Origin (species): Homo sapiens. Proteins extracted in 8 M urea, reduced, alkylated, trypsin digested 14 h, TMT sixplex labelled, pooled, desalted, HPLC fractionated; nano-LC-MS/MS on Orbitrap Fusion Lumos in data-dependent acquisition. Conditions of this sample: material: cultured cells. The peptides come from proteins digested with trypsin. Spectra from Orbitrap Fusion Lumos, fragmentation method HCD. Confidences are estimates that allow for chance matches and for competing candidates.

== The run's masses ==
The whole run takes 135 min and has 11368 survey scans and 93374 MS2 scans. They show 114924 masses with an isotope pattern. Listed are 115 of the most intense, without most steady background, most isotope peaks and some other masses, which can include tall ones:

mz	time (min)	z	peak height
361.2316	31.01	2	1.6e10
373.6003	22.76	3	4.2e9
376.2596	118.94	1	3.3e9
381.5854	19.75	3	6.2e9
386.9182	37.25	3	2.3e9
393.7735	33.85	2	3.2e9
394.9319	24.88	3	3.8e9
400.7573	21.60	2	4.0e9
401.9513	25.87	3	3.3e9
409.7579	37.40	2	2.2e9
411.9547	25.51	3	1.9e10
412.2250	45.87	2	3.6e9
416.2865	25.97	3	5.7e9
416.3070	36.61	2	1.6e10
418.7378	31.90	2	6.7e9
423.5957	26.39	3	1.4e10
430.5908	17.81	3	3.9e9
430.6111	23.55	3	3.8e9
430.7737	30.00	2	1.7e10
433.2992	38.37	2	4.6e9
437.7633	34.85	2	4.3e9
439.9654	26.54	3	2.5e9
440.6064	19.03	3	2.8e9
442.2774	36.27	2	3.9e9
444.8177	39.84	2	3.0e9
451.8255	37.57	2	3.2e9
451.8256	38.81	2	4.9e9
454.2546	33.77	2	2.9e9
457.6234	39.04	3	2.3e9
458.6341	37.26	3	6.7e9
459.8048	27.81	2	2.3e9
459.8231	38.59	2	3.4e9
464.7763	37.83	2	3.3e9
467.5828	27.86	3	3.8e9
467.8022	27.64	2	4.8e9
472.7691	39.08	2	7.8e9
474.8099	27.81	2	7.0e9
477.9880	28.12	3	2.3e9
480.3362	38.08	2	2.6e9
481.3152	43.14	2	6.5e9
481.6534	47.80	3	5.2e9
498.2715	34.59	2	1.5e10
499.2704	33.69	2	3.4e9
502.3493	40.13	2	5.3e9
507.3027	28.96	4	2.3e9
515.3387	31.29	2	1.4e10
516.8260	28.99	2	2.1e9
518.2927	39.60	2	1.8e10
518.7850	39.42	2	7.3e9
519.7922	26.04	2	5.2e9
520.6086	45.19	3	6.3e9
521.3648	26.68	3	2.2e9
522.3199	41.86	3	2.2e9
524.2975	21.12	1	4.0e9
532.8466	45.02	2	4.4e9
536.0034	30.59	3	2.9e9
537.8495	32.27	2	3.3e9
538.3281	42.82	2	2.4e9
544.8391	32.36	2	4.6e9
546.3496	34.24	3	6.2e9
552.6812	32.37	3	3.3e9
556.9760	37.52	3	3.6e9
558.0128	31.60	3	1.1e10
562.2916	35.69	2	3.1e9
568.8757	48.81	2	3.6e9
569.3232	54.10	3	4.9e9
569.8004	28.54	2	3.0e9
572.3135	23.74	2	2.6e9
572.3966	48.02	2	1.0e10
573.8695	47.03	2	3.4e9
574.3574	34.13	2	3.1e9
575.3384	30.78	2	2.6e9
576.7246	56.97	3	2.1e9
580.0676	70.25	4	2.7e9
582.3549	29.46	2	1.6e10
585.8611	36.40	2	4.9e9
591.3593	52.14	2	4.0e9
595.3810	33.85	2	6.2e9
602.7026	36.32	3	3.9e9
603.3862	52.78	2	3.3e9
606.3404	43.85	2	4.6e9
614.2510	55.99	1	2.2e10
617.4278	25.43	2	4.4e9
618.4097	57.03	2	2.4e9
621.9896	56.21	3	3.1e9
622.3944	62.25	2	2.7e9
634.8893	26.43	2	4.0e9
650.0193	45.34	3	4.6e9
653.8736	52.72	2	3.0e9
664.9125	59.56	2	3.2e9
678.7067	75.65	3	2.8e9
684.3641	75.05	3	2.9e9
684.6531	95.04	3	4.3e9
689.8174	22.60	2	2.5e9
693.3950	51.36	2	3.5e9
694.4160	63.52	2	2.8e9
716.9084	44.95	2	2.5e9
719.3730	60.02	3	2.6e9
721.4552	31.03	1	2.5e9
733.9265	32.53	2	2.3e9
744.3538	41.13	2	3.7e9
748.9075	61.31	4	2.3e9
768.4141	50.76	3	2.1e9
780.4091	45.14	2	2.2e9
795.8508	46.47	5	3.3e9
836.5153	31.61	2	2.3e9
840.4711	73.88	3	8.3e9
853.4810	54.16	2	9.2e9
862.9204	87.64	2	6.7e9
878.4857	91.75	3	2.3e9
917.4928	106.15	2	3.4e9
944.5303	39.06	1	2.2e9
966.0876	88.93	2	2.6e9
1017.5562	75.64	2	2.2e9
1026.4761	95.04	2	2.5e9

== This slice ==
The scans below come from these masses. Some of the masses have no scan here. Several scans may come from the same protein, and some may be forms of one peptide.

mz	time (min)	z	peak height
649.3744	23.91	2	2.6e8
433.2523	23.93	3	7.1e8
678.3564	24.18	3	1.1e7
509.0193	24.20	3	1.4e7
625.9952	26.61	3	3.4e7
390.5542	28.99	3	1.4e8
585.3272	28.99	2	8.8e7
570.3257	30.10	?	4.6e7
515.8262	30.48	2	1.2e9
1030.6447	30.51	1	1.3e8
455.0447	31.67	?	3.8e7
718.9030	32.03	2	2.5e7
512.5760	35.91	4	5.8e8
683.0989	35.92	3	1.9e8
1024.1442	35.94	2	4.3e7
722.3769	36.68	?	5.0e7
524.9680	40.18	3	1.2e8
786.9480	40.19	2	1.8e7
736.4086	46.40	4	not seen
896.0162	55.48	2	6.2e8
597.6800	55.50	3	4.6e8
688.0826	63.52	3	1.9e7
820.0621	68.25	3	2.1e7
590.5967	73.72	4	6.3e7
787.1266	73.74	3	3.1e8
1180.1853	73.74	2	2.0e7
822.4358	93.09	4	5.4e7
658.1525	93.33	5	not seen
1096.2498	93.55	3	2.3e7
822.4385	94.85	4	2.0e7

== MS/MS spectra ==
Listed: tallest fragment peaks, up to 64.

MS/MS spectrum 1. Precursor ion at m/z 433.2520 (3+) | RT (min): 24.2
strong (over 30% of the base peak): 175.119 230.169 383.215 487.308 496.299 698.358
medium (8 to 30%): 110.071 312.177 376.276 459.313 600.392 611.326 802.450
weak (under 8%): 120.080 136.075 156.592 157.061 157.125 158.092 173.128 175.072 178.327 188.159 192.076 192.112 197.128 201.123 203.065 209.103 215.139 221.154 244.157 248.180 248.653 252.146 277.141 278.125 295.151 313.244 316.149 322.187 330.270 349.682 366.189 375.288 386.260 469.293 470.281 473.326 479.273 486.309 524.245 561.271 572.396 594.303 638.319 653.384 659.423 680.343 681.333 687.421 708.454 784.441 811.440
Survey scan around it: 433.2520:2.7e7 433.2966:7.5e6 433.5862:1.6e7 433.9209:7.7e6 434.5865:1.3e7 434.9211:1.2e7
Identified fragments:
ion	m/z
y1 +R	175.119
y2 +H	312.177
y2²⁺	156.592
y3 +A	383.215
y3²⁺	192.112
y4 +I	496.299
y4²⁺	248.653
y5 +D	611.326
y6 +S	698.358
y6²⁺	349.682
y7 +L	811.440
b2 +[+229.1629]-KE	487.308
b2²⁺	244.157
b3 +L	600.392
b4 +S	687.421
b5 +D	802.450
y1-NH3	158.092
y2-NH3	295.151
y3-NH3	366.189
y4-NH3	479.273
y5-NH3	594.303
y6-H2O	680.343
y6-NH3	681.333
b2-H2O	469.293
b2-NH3	470.281
b5-H2O	784.441
a1	330.270
a2	459.313
a3	572.396
int. LS-CO	173.128
int. SD-CO	175.072
int. LS	201.123
int. SD	203.065
int. AH	209.103
int. LSD	316.149
int. IAH	322.187
imm H	110.071
tag ion	230.169
Likeliest peptide: [+229.1629]-KELSDIAHR
Match confidence: 55%
Not ruled out: K[+229.1629]ELSDIAHR, 40%

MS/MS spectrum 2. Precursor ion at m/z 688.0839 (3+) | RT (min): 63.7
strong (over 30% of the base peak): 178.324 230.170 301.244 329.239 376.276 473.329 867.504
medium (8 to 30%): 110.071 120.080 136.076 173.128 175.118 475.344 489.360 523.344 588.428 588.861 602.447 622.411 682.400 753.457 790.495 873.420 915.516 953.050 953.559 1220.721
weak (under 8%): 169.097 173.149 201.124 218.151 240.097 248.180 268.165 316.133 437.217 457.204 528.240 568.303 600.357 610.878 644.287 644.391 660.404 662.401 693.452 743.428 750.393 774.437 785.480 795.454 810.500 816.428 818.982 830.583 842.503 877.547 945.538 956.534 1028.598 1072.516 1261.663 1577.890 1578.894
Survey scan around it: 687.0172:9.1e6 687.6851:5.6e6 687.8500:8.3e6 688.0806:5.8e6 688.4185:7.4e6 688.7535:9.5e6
Identified fragments:
ion	m/z
y1 +K[+229.1629]	376.276
y2 +P	473.329
y3 +K[+229.1629]	830.583
y6 +NFE	1220.721
y6²⁺	610.878
y7²⁺ +V	660.404
y9²⁺ +SV	753.457
y10²⁺ +M	818.982
y11²⁺ +P	867.504
b1 +[+229.1629]-V	329.239
b5	743.428
b6 +V	842.503
b7 +N	956.534
b10²⁺ +FEK[+229.1629]	795.454
a1	301.244
precursor-NH3³⁺	682.400
int. PMS	316.133
imm F	120.080
tag ion	230.170
Likeliest peptide: [+229.1629]-VPMSVVNFEK[+229.1629]PK[+229.1629]
Match confidence: 99%
Not ruled out: none in contention

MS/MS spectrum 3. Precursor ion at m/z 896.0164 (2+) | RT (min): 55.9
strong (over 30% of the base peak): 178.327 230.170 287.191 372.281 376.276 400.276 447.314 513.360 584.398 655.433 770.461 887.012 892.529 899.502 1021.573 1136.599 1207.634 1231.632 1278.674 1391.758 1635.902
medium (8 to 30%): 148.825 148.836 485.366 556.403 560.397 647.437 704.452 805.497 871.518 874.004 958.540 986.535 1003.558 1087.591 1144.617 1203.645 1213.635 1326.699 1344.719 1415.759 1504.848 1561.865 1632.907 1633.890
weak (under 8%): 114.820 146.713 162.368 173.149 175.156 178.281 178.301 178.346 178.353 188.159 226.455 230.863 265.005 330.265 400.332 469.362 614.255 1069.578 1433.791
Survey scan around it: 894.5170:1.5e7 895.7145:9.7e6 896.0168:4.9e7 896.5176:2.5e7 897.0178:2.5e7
Identified fragments:
ion	m/z
y1 +K[+229.1629]	376.276
y2 +A	447.314
y3 +I	560.397
y5 +GS	704.452
y6 +T	805.497
y7 +S	892.529
y8 +E	1021.573
y9 +D	1136.599
y10 +A	1207.634
y11 +A	1278.674
y12 +L	1391.758
y13 +I	1504.848
b1 +[+229.1629]-G	287.191
b2 +I	400.276
b3 +L	513.360
b4 +A	584.398
b5 +A	655.433
b6 +D	770.461
b7 +E	899.502
b8 +S	986.535
b9 +T	1087.591
b11 +GS	1231.632
b12 +I	1344.719
b13 +A	1415.759
y8-H2O	1003.558
b9-H2O	1069.578
b11-H2O	1213.635
b12-H2O	1326.699
a2	372.281
a3	485.366
a4	556.403
a8	958.540
a11	1203.645
precursor-H2O²⁺	887.012
tag ion	230.170
Likeliest peptide: [+229.1629]-GILAADESTGSIAK[+229.1629]
Match confidence: 99%
Not ruled out: none in contention

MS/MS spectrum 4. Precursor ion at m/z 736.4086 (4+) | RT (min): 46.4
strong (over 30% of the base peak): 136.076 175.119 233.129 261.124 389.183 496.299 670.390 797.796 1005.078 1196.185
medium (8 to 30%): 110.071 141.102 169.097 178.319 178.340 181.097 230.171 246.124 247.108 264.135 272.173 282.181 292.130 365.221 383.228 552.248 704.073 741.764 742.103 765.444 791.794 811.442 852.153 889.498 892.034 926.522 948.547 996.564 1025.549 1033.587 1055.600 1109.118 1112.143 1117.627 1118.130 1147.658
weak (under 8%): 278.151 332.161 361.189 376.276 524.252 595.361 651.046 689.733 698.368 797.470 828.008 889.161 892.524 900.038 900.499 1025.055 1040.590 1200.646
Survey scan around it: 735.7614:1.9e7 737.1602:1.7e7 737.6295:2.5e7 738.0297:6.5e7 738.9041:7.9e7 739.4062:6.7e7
Identified fragments:
ion	m/z
y1 +R	175.119
y4 +IAH	496.299
y6 +SD	698.368
y7 +L	811.442
y10²⁺ +K[+229.1629]K[+229.1629]E	828.008
y11²⁺ +Q	892.034
y13²⁺ +PE	1005.078
y13³⁺	670.390
y14²⁺ +T	1055.600
y14³⁺	704.073
y15²⁺ +L	1112.143
y15³⁺	741.764
y16²⁺ +A	1147.658
y16³⁺	765.444
y17²⁺ +P	1196.185
y17³⁺	797.796
y18³⁺ +Y	852.153
b2 +PY	261.124
b3 +Q	389.183
b4 +Y	552.248
y13-NH3²⁺	996.564
a2	233.129
a3	361.189
a4	524.252
int. PA-CO	141.102
int. PA	169.097
int. YQ-CO	264.135
int. PAL	282.181
int. YQ	292.130
int. YPA	332.161
int. PALT	383.228
imm H	110.071
imm Y	136.076
tag ion	230.171
y15³⁺ M+1	742.103
Likeliest peptide: PYQYPALTPEQK[+229.1629]K[+229.1629]ELSDIAHR
Match confidence: 99%
Not ruled out: none in contention

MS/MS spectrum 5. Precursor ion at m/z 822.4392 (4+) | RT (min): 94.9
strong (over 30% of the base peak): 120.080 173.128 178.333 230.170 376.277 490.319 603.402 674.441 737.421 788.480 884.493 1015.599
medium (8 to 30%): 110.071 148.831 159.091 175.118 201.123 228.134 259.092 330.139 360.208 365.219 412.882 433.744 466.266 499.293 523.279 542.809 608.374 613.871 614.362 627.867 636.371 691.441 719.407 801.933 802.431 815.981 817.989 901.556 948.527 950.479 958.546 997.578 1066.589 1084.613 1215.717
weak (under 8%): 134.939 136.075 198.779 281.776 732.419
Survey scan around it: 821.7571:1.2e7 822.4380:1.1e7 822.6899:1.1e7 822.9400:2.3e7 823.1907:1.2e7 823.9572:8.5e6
Identified fragments:
ion	m/z
y1 +K[+229.1629]	376.277
y2 +N	490.319
y3 +I	603.402
y4 +A	674.441
y5 +N	788.480
y6 +L	901.556
y7 +N	1015.599
y9 +SI	1215.717
y9²⁺	608.374
b2 +TV	201.123
b5 +PPA	466.266
b11	1084.613
b11-H2O	1066.589
a2	173.128
int. IN	228.134
int. EE	259.092
int. SGGQ	330.139
int. VPPA	365.219
imm F	120.080
tag ion	230.170
Likeliest peptide: TVPPAVTGITFLSGGQSEEEASINLNAINK[+229.1629]
Match confidence: 90%
Not ruled out: none in contention

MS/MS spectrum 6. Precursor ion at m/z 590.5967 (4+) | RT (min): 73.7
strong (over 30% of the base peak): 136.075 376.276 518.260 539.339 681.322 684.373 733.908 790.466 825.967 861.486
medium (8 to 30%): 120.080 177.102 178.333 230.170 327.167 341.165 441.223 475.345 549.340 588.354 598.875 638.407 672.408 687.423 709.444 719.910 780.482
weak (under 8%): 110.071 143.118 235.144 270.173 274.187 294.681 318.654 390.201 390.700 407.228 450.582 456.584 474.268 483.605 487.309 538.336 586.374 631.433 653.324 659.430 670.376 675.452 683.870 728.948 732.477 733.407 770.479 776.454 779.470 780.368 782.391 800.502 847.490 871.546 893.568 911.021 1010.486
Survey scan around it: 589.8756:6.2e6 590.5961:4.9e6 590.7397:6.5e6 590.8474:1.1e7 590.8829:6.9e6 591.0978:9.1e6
Identified fragments:
ion	m/z
y1 +K[+229.1629]	376.276
y2 +Y	539.339
y2²⁺	270.173
y3 +V	638.407
y4 +A	709.444
y5 +A	780.482
y6 +L	893.568
y8²⁺ +K[+229.1629]V	675.452
b1 +[+229.1629]-C[+57.0215]	390.201
b2 +Q	518.260
b3 +Y	681.322
b6 +VTE	1010.486
b7²⁺ +K[+229.1629]	684.373
b8²⁺ +V	733.908
b10²⁺ +LA	825.967
b11²⁺ +A	861.486
b12²⁺ +V	911.021
a3	653.324
int. EK[+229.1629]	487.309
int. EK[+229.1629]V	586.374
int. TEK[+229.1629]	588.354
int. VTEK[+229.1629]	687.423
imm Y	136.075
tag ion	230.170
Likeliest peptide: [+229.1629]-C[+57.0215]QYVTEK[+229.1629]VLAAVYK[+229.1629]
Match confidence: 99%
Not ruled out: none in contention

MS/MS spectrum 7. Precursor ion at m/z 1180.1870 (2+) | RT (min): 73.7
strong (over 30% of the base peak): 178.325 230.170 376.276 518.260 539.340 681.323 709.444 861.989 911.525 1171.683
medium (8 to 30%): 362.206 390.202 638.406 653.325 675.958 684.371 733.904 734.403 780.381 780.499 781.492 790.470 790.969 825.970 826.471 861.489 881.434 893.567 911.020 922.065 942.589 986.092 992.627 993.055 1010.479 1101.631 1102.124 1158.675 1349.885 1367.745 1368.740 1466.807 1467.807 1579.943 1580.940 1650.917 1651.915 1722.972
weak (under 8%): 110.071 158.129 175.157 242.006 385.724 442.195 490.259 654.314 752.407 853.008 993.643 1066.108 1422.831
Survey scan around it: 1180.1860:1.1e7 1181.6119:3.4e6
Same neutral mass as scan 6, at another charge and at about the same time. The peaks in common include scan 6's b10²⁺, b11²⁺, b12²⁺, y1, y2, y3, y4 and y6.
Identified fragments:
ion	m/z
y1 +K[+229.1629]	376.276
y2 +Y	539.340
y3 +V	638.406
y4 +A	709.444
y6 +LA	893.567
y7 +V	992.627
y8 +K[+229.1629]	1349.885
b1 +[+229.1629]-C[+57.0215]	390.202
b2 +Q	518.260
b3 +Y	681.323
b4 +V	780.381
b5 +T	881.434
b6 +E	1010.479
b7 +K[+229.1629]	1367.745
b7²⁺	684.371
b8 +V	1466.807
b8²⁺	733.904
b10 +LA	1650.917
b10²⁺	825.970
b11²⁺ +A	861.489
b12²⁺ +V	911.020
y10-H2O²⁺	781.492
a1	362.206
a2	490.259
a3	653.325
precursor-NH3²⁺	1171.683
tag ion	230.170
b8²⁺ M+1	734.403
b10²⁺ M+1	826.471
b11²⁺ M+1	861.989
b7 M+1	1368.740
b8 M+1	1467.807
b10 M+1	1651.915
Likeliest peptide: [+229.1629]-C[+57.0215]QYVTEK[+229.1629]VLAAVYK[+229.1629]
Match confidence: 99%
Not ruled out: none in contention

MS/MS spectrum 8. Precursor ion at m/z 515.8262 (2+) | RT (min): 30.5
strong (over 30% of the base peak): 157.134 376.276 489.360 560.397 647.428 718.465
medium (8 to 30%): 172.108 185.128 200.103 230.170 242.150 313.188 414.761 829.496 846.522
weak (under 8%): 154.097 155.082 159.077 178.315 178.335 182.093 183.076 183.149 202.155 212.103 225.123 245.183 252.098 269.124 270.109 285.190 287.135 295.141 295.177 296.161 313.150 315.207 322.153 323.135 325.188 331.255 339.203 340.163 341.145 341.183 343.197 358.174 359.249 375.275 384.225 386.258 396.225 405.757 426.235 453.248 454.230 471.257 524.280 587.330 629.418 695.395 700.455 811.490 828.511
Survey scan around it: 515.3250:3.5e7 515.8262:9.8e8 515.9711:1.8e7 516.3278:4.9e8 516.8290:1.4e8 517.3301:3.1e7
Identified fragments:
ion	m/z
y1 +K[+229.1629]	376.276
y2 +L	489.360
y3 +A	560.397
y4 +S	647.428
y5 +A	718.465
y6 +Q	846.522
b2 +AL	185.128
b3 +Q	313.188
b4 +A	384.225
b5 +S	471.257
y1-NH3	359.249
y4-H2O	629.418
y5-H2O	700.455
y6-H2O	828.511
y6-NH3	829.496
y6-H2O²⁺	414.761
b3-H2O	295.177
b3-NH3	296.161
b5-H2O	453.248
b5-NH3	454.230
b6-H2O	524.280
a2	157.134
a3	285.190
int. AS	159.077
int. QA-CO	172.108
int. QA	200.103
int. LQ	242.150
int. QAS-H2O	269.124
int. QAS	287.135
int. ASAL	343.197
int. QASA	358.174
tag ion	230.170
Likeliest peptide: ALQASALK[+229.1629]
Match confidence: 99%
Not ruled out: none in contention

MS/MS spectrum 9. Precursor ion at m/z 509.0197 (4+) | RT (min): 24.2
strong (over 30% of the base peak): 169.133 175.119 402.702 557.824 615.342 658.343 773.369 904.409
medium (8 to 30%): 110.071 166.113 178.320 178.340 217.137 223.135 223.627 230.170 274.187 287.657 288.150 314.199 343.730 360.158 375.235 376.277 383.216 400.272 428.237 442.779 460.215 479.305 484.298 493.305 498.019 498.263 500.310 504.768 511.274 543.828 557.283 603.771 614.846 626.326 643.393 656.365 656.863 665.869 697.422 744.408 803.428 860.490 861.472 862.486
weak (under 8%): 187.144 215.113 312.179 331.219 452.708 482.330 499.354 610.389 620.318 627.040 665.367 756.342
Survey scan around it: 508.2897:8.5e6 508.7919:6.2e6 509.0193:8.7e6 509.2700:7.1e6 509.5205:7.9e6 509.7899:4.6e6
Identified fragments:
ion	m/z
y1 +R	175.119
y2 +R	331.219
y2²⁺	166.113
y3²⁺ +N	223.135
y4²⁺ +E	287.657
y6²⁺ +TE	402.702
y7²⁺ +N[+0.9840]	460.215
y10²⁺ +GTE	603.771
b2 +[+229.1629]-RL	499.354
b6²⁺	442.779
b7²⁺ +T	493.305
b8²⁺ +E	557.824
b9²⁺ +N[+0.9840]	615.342
b10²⁺ +T	665.869
b14³⁺	620.318
y2-NH3	314.199
y3-NH3	428.237
y4-NH3	557.283
b2-NH3	482.330
b3-NH3	610.389
b4-NH3	697.422
b7-H2O²⁺	484.298
b10-H2O²⁺	656.863
precursor-NH3⁴⁺	504.768
tag ion	230.170
Likeliest peptide: [+229.1629]-RLQSIGTEN[+0.9840]TEENRR
Match confidence: 90%
Not ruled out: [+229.1629]-RLQSIGTENTEEN[+0.9840]RR, 5%

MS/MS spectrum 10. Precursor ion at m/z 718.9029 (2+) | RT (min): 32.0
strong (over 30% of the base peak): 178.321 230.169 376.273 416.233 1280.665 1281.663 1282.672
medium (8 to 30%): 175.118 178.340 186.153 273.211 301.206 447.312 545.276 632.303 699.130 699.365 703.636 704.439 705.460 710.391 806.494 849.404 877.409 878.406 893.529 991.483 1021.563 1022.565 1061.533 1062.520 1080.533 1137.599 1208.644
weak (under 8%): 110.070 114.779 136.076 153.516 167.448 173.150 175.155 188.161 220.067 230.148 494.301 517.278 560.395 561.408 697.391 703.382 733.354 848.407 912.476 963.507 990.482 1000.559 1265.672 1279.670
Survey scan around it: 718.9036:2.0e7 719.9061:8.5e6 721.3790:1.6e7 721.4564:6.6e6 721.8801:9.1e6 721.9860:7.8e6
Relative to scan 3, the neutral mass is about 354.23 Da lighter. Shared peaks include that scan's y1, y2, y3, y5 and y8. Moved by the same mass: that scan's b5 to 301.206 (b1 here), b6 to 416.233 (b2 here), b7 to 545.276 (b3 here), b8 to 632.303 (b4 here), b9 to 733.354 (b5 here).
Identified fragments:
ion	m/z
y1 +K[+229.1629]	376.273
y2 +A	447.312
y3 +I	560.395
y5 +GS	704.439
y8 +EST	1021.563
b1 +[+229.1629]-A	301.206
b2 +D	416.233
b3 +E	545.276
b4 +S	632.303
b5 +T	733.354
b7 +GS	877.409
b8 +I	990.482
b9 +A	1061.533
a1	273.211
a3	517.278
precursor-NH3²⁺	710.391
tag ion	230.169
Likeliest peptide: [+229.1629]-ADESTGSIAK[+229.1629]
Match confidence: 99%
Not ruled out: none in contention

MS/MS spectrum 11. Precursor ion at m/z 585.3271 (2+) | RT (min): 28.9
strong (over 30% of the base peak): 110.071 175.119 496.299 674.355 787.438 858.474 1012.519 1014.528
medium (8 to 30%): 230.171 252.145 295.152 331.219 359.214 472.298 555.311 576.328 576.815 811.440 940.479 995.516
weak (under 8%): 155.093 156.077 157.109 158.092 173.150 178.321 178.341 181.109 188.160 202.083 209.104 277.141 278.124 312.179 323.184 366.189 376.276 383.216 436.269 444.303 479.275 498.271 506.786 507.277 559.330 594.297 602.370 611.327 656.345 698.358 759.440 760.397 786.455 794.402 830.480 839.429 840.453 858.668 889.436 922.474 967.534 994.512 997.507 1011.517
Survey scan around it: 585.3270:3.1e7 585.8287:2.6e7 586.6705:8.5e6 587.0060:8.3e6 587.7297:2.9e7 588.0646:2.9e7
Against scan 4, this peptide measures about 1772.97 Da lighter. The peaks in common include scan 4's y1, y4, y6 and y7.
Identified fragments:
ion	m/z
y1 +R	175.119
y2 +H	312.179
y3 +A	383.216
y4 +I	496.299
y5 +D	611.327
y6 +S	698.358
y7 +L	811.440
b1 +[+229.1629]-E	359.214
b2 +L	472.298
b3 +S	559.330
b4 +D	674.355
b5 +I	787.438
b6 +A	858.474
b7²⁺ +H	498.271
y1-H2O	157.109
y1-NH3	158.092
y2-NH3	295.152
y3-NH3	366.189
y4-NH3	479.275
y5-NH3	594.297
b4-H2O	656.345
a1	331.219
a2	444.303
a5	759.440
a6	830.480
precursor-H2O²⁺	576.328
precursor-NH3²⁺	576.815
int. AH-CO	181.109
int. AH	209.104
imm H	110.071
tag ion	230.171
Likeliest peptide: [+229.1629]-ELSDIAHR
Match confidence: 99%
Not ruled out: none in contention

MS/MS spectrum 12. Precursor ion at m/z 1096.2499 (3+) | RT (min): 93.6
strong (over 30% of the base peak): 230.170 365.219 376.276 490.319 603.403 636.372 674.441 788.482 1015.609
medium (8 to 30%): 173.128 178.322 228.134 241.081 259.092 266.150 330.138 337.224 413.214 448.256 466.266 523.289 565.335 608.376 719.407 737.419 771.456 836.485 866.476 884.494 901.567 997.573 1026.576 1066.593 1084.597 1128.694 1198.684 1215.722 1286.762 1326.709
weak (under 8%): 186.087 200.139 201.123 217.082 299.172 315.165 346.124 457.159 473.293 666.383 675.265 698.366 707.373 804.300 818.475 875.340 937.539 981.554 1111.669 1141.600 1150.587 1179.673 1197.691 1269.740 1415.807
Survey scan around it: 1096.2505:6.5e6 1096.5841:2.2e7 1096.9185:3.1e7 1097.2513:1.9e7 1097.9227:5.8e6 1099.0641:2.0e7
The same neutral mass as scan 5, at another charge. Recurring here: that scan's y1, y2, y3, y4, y5, y6, y7 and y9.
Identified fragments:
ion	m/z
y1 +K[+229.1629]	376.276
y2 +N	490.319
y3 +I	603.403
y4 +A	674.441
y5 +N	788.482
y6 +L	901.567
y7 +N	1015.609
y8 +I	1128.694
y9 +S	1215.722
y10 +A	1286.762
y11 +E	1415.807
b2 +TV	201.123
b5 +PPA	466.266
b6 +V	565.335
b7 +T	666.383
b9 +GI	836.485
b10 +T	937.539
b11 +F	1084.597
b12 +L	1197.691
y2-NH3	473.293
y5-NH3	771.456
y8-NH3	1111.669
y10-NH3	1269.740
b5-H2O	448.256
b9-H2O	818.475
b11-H2O	1066.593
b12-H2O	1179.673
a2	173.128
int. GQ	186.087
int. IN-CO	200.139
int. SE	217.082
int. IN	228.134
int. EE-H2O	241.081
int. EE	259.092
int. PPA	266.150
int. LNA	299.172
int. SIN	315.165
int. SEE	346.124
int. VPPA	365.219
int. NLNA	413.214
int. PPAVTG	523.289
tag ion	230.170
Likeliest peptide: TVPPAVTGITFLSGGQSEEEASINLNAINK[+229.1629]
Match confidence: 99%
Not ruled out: none in contention

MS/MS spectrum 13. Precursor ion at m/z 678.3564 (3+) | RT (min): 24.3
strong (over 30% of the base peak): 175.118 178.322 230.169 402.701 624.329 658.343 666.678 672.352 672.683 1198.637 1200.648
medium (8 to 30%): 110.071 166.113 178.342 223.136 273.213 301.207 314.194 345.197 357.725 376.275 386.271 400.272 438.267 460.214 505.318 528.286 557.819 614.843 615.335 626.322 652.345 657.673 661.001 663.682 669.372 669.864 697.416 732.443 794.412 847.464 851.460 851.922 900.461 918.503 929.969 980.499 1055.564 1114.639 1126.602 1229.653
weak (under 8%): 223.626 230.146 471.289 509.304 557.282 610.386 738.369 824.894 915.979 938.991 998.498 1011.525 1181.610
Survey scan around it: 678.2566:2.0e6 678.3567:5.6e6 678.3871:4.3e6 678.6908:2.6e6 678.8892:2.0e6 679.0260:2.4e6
The same neutral mass as scan 9, at another charge and at about the same time. The peaks in common include that scan's b8²⁺, b9²⁺, y1, y2²⁺, y3²⁺, y6²⁺ and y7²⁺.
Identified fragments:
ion	m/z
y1 +R	175.118
y2²⁺ +R	166.113
y3²⁺ +N	223.136
y6²⁺ +TEE	402.701
y7²⁺ +N[+0.9840]	460.214
b1 +[+229.1629]-R	386.271
b4²⁺ +LQS	357.725
b8	1114.639
b8²⁺	557.819
b9 +N[+0.9840]	1229.653
b9²⁺	615.335
b13²⁺	851.922
b14²⁺ +R	929.969
y2-NH3	314.194
y4-NH3	557.282
b3-NH3	610.386
b4-NH3	697.416
precursor-H2O³⁺	672.352
precursor-NH3³⁺	672.683
tag ion	230.169
Likeliest peptide: [+229.1629]-RLQSIGTEN[+0.9840]TEENRR
Match confidence: 85%
Not ruled out: [+229.1629]-RLQSIGTENTEEN[+0.9840]RR, 10%

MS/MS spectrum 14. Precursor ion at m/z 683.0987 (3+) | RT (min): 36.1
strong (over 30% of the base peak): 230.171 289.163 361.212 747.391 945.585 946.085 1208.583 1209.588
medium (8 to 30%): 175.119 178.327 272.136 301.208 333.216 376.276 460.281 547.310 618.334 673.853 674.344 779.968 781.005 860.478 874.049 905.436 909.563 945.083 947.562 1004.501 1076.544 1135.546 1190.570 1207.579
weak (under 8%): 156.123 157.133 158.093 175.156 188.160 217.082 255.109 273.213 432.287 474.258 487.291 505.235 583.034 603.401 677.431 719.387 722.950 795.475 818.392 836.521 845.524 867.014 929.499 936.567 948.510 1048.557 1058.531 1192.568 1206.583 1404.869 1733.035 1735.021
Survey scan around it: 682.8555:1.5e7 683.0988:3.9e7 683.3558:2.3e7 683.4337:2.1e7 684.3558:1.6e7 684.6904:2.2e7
Identified fragments:
ion	m/z
y1 +K[+229.1629]	376.276
y3 +NL	603.401
y8²⁺	781.005
y9²⁺ +W	874.049
y9³⁺	583.034
b1 +[+229.1629]-A	301.208
b2 +W	487.291
b7²⁺	722.950
b8²⁺ +N	779.968
b9²⁺ +L	836.521
a1	273.213
precursor-NH3³⁺	677.431
tag ion	230.171
Likeliest peptide: [+229.1629]-AWGGK[+229.1629]K[+229.1629]ENLK[+229.1629]
Match confidence: 90%
Not ruled out: none in contention

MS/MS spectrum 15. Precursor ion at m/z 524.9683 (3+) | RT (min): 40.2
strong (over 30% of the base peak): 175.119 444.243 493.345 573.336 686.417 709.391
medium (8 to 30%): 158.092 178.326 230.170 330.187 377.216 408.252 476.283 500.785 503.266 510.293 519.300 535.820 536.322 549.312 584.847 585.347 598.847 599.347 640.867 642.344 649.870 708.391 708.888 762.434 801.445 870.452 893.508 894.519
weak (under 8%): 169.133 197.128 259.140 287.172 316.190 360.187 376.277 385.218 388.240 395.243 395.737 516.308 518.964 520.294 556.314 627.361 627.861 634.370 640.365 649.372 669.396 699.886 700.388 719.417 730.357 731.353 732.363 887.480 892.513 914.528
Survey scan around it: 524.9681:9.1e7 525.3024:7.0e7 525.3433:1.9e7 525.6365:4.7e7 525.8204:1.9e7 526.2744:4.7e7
Identified fragments:
ion	m/z
y1 +R	175.119
y3 +TT	377.216
y4 +V	476.283
y5 +P	573.336
y5²⁺	287.172
y6 +L	686.417
y7 +D	801.445
y8 +L	914.528
y9²⁺ +R	535.820
b2 +[+229.1629]-GT	388.240
b3 +D	503.266
b4²⁺ +R	330.187
b6 +LD	887.480
b6²⁺	444.243
b7²⁺ +L	500.785
b8²⁺ +P	549.312
b9²⁺ +V	598.847
b10²⁺ +T	649.372
y1-NH3	158.092
y2-NH3	259.140
y3-NH3	360.187
y5-NH3	556.314
y6-NH3	669.396
b4-NH3	642.344
b6-NH3	870.452
b10-H2O²⁺	640.365
precursor-H2O³⁺	518.964
int. PV-CO	169.133
int. PV	197.128
int. DRL	385.218
tag ion	230.170
y9²⁺ M+1	536.322
b9²⁺ M+1	599.347
b10²⁺ M+1	649.870
Likeliest peptide: [+229.1629]-GTDRLDLPVTTR
Match confidence: 99%
Not ruled out: none in contention

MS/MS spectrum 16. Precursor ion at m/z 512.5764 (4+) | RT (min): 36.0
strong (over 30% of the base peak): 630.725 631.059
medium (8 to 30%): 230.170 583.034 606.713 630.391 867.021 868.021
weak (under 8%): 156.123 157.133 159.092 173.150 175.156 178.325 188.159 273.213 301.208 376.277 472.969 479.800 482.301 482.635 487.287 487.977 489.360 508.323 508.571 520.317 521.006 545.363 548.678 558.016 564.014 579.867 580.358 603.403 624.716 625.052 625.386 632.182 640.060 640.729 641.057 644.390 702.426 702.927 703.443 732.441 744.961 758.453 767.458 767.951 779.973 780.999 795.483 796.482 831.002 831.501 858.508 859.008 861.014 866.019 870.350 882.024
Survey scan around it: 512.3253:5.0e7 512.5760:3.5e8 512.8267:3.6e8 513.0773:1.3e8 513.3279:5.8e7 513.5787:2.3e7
Same neutral mass as scan 14, in a different charge state and at about the same time. Recurring here: that scan's b1, b2, b8²⁺, y1, y3, y8²⁺ and y9³⁺.
Identified fragments:
ion	m/z
y1 +K[+229.1629]	376.277
y2 +L	489.360
y3 +N	603.403
y4 +E	732.441
y5²⁺ +K[+229.1629]	545.363
y8²⁺ +GGK[+229.1629]	780.999
y8³⁺	521.006
y9³⁺ +W	583.034
b1 +[+229.1629]-A	301.208
b2 +W	487.287
b5²⁺ +GGK[+229.1629]	479.800
b7³⁺ +K[+229.1629]E	482.301
b8²⁺ +N	779.973
b8³⁺	520.317
b9³⁺ +L	558.016
a1	273.213
precursor-NH3⁴⁺	508.323
imm W	159.092
tag ion	230.170
b7³⁺ M+1	482.635
precursor-NH3⁴⁺ M+1	508.571
Likeliest peptide: [+229.1629]-AWGGK[+229.1629]K[+229.1629]ENLK[+229.1629]
Match confidence: 90%
Not ruled out: none in contention

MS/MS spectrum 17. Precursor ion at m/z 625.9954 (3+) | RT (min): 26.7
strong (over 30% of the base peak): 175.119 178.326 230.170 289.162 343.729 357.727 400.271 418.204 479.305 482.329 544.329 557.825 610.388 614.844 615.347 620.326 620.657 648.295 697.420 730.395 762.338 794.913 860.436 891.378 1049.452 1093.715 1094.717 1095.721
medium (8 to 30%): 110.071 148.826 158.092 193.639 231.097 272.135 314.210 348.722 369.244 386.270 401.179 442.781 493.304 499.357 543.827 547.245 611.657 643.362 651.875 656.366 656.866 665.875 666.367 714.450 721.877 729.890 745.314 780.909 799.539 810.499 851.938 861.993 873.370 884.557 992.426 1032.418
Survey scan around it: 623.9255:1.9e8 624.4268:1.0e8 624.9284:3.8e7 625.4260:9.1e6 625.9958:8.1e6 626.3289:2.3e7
Relative to scan 13, the neutral mass is about 157.08 Da lighter. The peaks in common include scan 13's b1, b4²⁺, b8²⁺ and y1.
Identified fragments:
ion	m/z
y1 +R	175.119
y2 +N	289.162
y3 +E	418.204
y4 +E	547.245
y5 +T	648.295
y6 +N	762.338
y7 +E	891.378
y8 +T	992.426
y9 +G	1049.452
b1 +[+229.1629]-R	386.270
b1²⁺	193.639
b2 +L	499.357
b3²⁺ +Q	314.210
b4 +S	714.450
b4²⁺	357.727
b6 +IG	884.557
b6²⁺	442.781
b7²⁺ +T	493.304
b8²⁺ +E	557.825
b9²⁺ +N	614.844
b11²⁺ +TE	729.890
y1-NH3	158.092
y2-NH3	272.135
y3-NH3	401.179
y6-NH3	745.314
y7-H2O	873.370
y9-NH3	1032.418
b2-NH3	482.329
b3-NH3	610.388
b4-NH3	697.420
b4-H2O²⁺	348.722
b5-NH3	810.499
b10-H2O²⁺	656.366
b10-NH3²⁺	656.866
precursor-NH3³⁺	620.326
int. TE	231.097
tag ion	230.170
b9²⁺ M+1	615.347
precursor-NH3³⁺ M+1	620.657
Likeliest peptide: [+229.1629]-RLQSIGTENTEENR
Match confidence: 99%
Not ruled out: none in contention

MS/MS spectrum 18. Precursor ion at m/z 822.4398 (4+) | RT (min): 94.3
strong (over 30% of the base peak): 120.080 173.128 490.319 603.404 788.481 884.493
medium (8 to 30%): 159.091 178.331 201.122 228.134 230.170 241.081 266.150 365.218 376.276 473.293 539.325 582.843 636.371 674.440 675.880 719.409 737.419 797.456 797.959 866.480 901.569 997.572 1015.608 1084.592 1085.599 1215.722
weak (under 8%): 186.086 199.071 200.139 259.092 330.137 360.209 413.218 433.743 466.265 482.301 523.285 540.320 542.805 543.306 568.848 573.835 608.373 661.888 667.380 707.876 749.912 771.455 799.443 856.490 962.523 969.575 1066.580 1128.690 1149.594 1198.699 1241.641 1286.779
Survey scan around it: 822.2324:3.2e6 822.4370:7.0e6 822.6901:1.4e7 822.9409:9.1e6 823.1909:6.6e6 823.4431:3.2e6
The same neutral mass as scan 12, in a different charge state. Recurring here: scan 12's y3, y4, y5, y6, y7, y8, y9 and y10.
Identified fragments:
ion	m/z
y1 +K[+229.1629]	376.276
y2 +N	490.319
y3 +I	603.404
y4 +A	674.440
y5 +N	788.481
y6 +L	901.569
y7 +N	1015.608
y8 +I	1128.690
y9 +S	1215.722
y9²⁺	608.373
y10 +A	1286.779
b2 +TV	201.122
b5 +PPA	466.265
b11	1084.592
y2-NH3	473.293
y5-NH3	771.455
y9-NH3	1198.699
b11-H2O	1066.580
a2	173.128
int. GQ	186.086
int. IN-CO	200.139
int. IN	228.134
int. EE-H2O	241.081
int. EE	259.092
int. PPA	266.150
int. VPPA	365.218
int. PPAVTG	523.285
imm F	120.080
tag ion	230.170
b11 M+1	1085.599
Likeliest peptide: TVPPAVTGITFLSGGQSEEEASINLNAINK[+229.1629]
Match confidence: 90%
Not ruled out: none in contention

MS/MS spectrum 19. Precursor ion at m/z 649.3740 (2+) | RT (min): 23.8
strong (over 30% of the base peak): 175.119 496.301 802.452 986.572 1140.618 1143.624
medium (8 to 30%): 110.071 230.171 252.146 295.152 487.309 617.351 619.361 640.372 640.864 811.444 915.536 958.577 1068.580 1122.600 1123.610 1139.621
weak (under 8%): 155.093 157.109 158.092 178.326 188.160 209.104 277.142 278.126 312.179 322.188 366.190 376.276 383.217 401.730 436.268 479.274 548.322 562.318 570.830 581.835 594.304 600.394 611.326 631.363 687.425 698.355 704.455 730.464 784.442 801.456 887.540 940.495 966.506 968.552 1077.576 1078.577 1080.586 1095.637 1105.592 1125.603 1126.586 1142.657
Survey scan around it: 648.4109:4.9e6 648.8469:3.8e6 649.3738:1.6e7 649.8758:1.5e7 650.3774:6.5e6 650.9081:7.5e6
Compared with scan 11, this peptide measures about 128.09 Da heavier. The peaks in common include that scan's y1, y2, y3, y4, y5, y6 and y7. Moved by the same mass: that scan's b1 to 487.309 (b2 here), b2 to 600.394 (b3 here), b3 to 687.425 (b4 here), b4 to 802.452 (b5 here), b5 to 915.536 (b6 here).
Identified fragments:
ion	m/z
y1 +R	175.119
y2 +H	312.179
y3 +A	383.217
y4 +I	496.301
y5 +D	611.326
y6 +S	698.355
y7 +L	811.444
b2 +[+229.1629]-KE	487.309
b3 +L	600.394
b4 +S	687.425
b5 +D	802.452
b5²⁺	401.730
b6 +I	915.536
b7 +A	986.572
b8²⁺ +H	562.318
y1-H2O	157.109
y1-NH3	158.092
y2-NH3	295.152
y3-NH3	366.190
y4-NH3	479.274
y5-NH3	594.304
b5-H2O	784.442
a6	887.540
a7	958.577
precursor-H2O²⁺	640.372
precursor-NH3²⁺	640.864
int. AH	209.104
int. IAH	322.188
imm H	110.071
tag ion	230.171
Likeliest peptide: [+229.1629]-KELSDIAHR
Match confidence: 98%
Not ruled out: none in contention

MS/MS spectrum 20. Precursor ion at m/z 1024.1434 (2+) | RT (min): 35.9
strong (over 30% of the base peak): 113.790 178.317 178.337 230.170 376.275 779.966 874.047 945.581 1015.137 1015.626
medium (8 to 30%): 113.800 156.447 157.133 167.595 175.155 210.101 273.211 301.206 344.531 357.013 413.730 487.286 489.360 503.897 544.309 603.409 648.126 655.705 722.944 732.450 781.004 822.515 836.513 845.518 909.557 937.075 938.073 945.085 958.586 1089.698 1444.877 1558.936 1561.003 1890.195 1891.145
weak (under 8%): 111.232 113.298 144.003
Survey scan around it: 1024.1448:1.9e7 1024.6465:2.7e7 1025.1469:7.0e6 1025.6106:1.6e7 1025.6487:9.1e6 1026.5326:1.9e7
Same neutral mass as scan 14, at another charge and at about the same time. Recurring here: scan 14's b2, b7²⁺, b8²⁺, b9²⁺, y1, y3, y8²⁺ and y9²⁺.
Identified fragments:
ion	m/z
y1 +K[+229.1629]	376.275
y2 +L	489.360
y3 +N	603.409
y4 +E	732.450
y5 +K[+229.1629]	1089.698
y8 +GGK[+229.1629]	1561.003
y8²⁺	781.004
y9²⁺ +W	874.047
b1 +[+229.1629]-A	301.206
b2 +W	487.286
b3 +G	544.309
b5 +GK[+229.1629]	958.586
b7 +K[+229.1629]E	1444.877
b7²⁺	722.944
b8 +N	1558.936
b8²⁺	779.966
b9²⁺ +L	836.513
a1	273.211
precursor-H2O²⁺	1015.137
precursor-NH3²⁺	1015.626
tag ion	230.170
Likeliest peptide: [+229.1629]-AWGGK[+229.1629]K[+229.1629]ENLK[+229.1629]
Match confidence: 99%
Not ruled out: none in contention

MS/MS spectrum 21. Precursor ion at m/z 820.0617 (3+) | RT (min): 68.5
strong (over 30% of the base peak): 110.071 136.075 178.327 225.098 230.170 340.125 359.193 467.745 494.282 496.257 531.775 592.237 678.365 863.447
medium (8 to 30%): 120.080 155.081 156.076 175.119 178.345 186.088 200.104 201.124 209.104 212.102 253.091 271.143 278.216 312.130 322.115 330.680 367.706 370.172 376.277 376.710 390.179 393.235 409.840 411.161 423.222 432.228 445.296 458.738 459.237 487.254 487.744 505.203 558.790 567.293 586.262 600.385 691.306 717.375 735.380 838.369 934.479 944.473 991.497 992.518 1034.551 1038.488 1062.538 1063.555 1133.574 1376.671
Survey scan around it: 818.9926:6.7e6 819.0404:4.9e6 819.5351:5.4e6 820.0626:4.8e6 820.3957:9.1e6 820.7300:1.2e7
Identified fragments:
ion	m/z
y3 +HAY	390.179
y4 +N[+0.9840]	505.203
y5 +S	592.237
y6 +V	691.306
y7 +F	838.369
y9 +SL	1038.488
b1 +[+229.1629]-Y	393.235
b2 +T	494.282
b4 +PS	678.365
b5 +G	735.380
b6 +Q	863.447
b7 +A	934.479
b8 +G	991.497
b9 +A	1062.538
b10 +A	1133.574
b5-H2O	717.375
a9	1034.551
int. AGA	200.104
int. SN[+0.9840]H-H2O	322.115
int. SN[+0.9840]H	340.125
int. PSGQ	370.172
int. SN[+0.9840]HA	411.161
imm H	110.071
imm F	120.080
imm Y	136.075
tag ion	230.170
Likeliest peptide: [+229.1629]-YTPSGQAGAAASESLFVSN[+0.9840]HAY
Match confidence: 99%
Not ruled out: none in contention

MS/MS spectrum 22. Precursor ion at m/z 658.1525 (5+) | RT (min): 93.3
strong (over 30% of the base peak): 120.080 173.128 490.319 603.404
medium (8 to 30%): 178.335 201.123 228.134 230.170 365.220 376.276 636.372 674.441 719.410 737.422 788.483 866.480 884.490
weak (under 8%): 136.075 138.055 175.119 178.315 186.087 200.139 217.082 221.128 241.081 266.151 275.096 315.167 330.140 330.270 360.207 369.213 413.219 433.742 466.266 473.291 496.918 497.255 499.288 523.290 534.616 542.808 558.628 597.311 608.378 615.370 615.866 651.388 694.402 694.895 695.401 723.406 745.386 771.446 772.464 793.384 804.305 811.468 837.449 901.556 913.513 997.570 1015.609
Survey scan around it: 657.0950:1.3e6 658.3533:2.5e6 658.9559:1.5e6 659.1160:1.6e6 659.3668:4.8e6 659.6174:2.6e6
Same neutral mass as scan 5, at another charge, but 2 min earlier. Shared peaks include that scan's b2, b5, y1, y2, y3, y4, y5 and y7.
Identified fragments:
ion	m/z
y1 +K[+229.1629]	376.276
y2 +N	490.319
y3 +I	603.404
y4 +A	674.441
y5 +N	788.483
y7 +NL	1015.609
y13²⁺	837.449
b2 +TV	201.123
b5 +PPA	466.266
b8 +VTG	723.406
y2-NH3	473.291
a2	173.128
int. GQ	186.087
int. IN-CO	200.139
int. SE	217.082
int. IN	228.134
int. PPA	266.151
int. SIN	315.167
int. SGGQ	330.140
int. VPPA	365.220
int. PAVT	369.213
int. PPAVTG	523.290
imm F	120.080
tag ion	230.170
Likeliest peptide: TVPPAVTGITFLSGGQSEEEASINLNAINK[+229.1629]
Match confidence: 90%
Not ruled out: none in contention

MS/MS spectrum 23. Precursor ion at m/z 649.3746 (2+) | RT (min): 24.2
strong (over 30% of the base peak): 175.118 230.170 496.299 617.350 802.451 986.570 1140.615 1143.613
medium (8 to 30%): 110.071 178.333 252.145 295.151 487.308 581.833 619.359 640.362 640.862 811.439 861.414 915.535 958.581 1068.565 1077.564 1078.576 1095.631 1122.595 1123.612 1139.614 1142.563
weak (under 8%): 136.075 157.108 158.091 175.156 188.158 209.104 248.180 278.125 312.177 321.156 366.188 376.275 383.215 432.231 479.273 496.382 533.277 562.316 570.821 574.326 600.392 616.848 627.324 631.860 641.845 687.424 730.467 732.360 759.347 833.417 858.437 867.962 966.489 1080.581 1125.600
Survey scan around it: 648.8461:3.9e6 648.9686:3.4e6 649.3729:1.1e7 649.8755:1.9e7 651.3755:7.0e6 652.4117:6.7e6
The same precursor as scan 19 and at about the same time. The peaks in common include that scan's b6, b7, b8²⁺, y1, y2, y3, y4 and y7.
Identified fragments:
ion	m/z
y1 +R	175.118
y2 +H	312.177
y3 +A	383.215
y4 +I	496.299
y7 +LSD	811.439
b2 +[+229.1629]-KE	487.308
b3 +L	600.392
b4 +S	687.424
b5 +D	802.451
b6 +I	915.535
b7 +A	986.570
b8²⁺ +H	562.316
y1-H2O	157.108
y1-NH3	158.091
y2-NH3	295.151
y3-NH3	366.188
y4-NH3	479.273
a7	958.581
precursor-NH3²⁺	640.862
int. AH	209.104
imm H	110.071
tag ion	230.170
Likeliest peptide: [+229.1629]-KELSDIAHR
Match confidence: 80%
Not ruled out: K[+229.1629]ELSDIAHR, 10%

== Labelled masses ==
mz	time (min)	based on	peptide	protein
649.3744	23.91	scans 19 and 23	[+229.1629]-KELSDIAHR	ALDOA
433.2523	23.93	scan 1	[+229.1629]-KELSDIAHR (site uncertain)	ALDOA
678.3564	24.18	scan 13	[+229.1629]-RLQSIGTEN[+0.9840]TEENRR (site uncertain)	ALDOA
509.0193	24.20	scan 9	[+229.1629]-RLQSIGTEN[+0.9840]TEENRR (site uncertain)	ALDOA
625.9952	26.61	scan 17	[+229.1629]-RLQSIGTENTEENR	ALDOA
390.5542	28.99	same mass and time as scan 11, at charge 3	[+229.1629]-ELSDIAHR	ALDOA
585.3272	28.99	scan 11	[+229.1629]-ELSDIAHR	ALDOA
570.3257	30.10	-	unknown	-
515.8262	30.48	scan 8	ALQASALK[+229.1629]	ALDOA
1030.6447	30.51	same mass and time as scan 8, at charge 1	ALQASALK[+229.1629]	ALDOA
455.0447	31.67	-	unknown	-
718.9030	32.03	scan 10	[+229.1629]-ADESTGSIAK[+229.1629]	ALDOA
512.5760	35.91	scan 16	[+229.1629]-AWGGK[+229.1629]K[+229.1629]ENLK[+229.1629]	ALDOA
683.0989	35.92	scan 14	[+229.1629]-AWGGK[+229.1629]K[+229.1629]ENLK[+229.1629]	ALDOA
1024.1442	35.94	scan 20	[+229.1629]-AWGGK[+229.1629]K[+229.1629]ENLK[+229.1629]	ALDOA
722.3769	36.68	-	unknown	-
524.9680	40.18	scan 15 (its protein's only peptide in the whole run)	[+229.1629]-GTDRLDLPVTTR	ARHGEF2 (rests on one peptide)
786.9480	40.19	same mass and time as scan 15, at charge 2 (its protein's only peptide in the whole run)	[+229.1629]-GTDRLDLPVTTR	ARHGEF2 (rests on one peptide)
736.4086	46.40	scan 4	PYQYPALTPEQK[+229.1629]K[+229.1629]ELSDIAHR	ALDOA
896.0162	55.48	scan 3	[+229.1629]-GILAADESTGSIAK[+229.1629]	ALDOA
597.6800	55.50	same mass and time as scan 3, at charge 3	[+229.1629]-GILAADESTGSIAK[+229.1629]	ALDOA
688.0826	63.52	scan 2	[+229.1629]-VPMSVVNFEK[+229.1629]PK[+229.1629]	MRPL9
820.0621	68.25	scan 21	[+229.1629]-YTPSGQAGAAASESLFVSN[+0.9840]HAY	ALDOA
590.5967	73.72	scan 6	[+229.1629]-C[+57.0215]QYVTEK[+229.1629]VLAAVYK[+229.1629]	ALDOA (or a close relative)
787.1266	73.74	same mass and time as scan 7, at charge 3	[+229.1629]-C[+57.0215]QYVTEK[+229.1629]VLAAVYK[+229.1629]	ALDOA (or a close relative)
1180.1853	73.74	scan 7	[+229.1629]-C[+57.0215]QYVTEK[+229.1629]VLAAVYK[+229.1629]	ALDOA (or a close relative)
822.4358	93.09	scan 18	TVPPAVTGITFLSGGQSEEEASINLNAINK[+229.1629]	ALDOA
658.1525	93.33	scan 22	TVPPAVTGITFLSGGQSEEEASINLNAINK[+229.1629]	ALDOA
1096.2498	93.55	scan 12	TVPPAVTGITFLSGGQSEEEASINLNAINK[+229.1629]	ALDOA
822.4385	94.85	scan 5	TVPPAVTGITFLSGGQSEEEASINLNAINK[+229.1629]	ALDOA

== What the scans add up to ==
- Scans 1, 3, 4, 5, 6, 7, 8, 9, 10, 11, 12, 13, 14, 16, 17, 18, 19, 20, 21, 22 and 23: 12 peptides of Fructose-bisphosphate aldolase A (ALDOA, P04075). These scans cover residues 2-22, 29-57, 202-215, 260-289, 305-322 and 343-364 of its 364 residues. 1 of the peptides could also come from a close relative.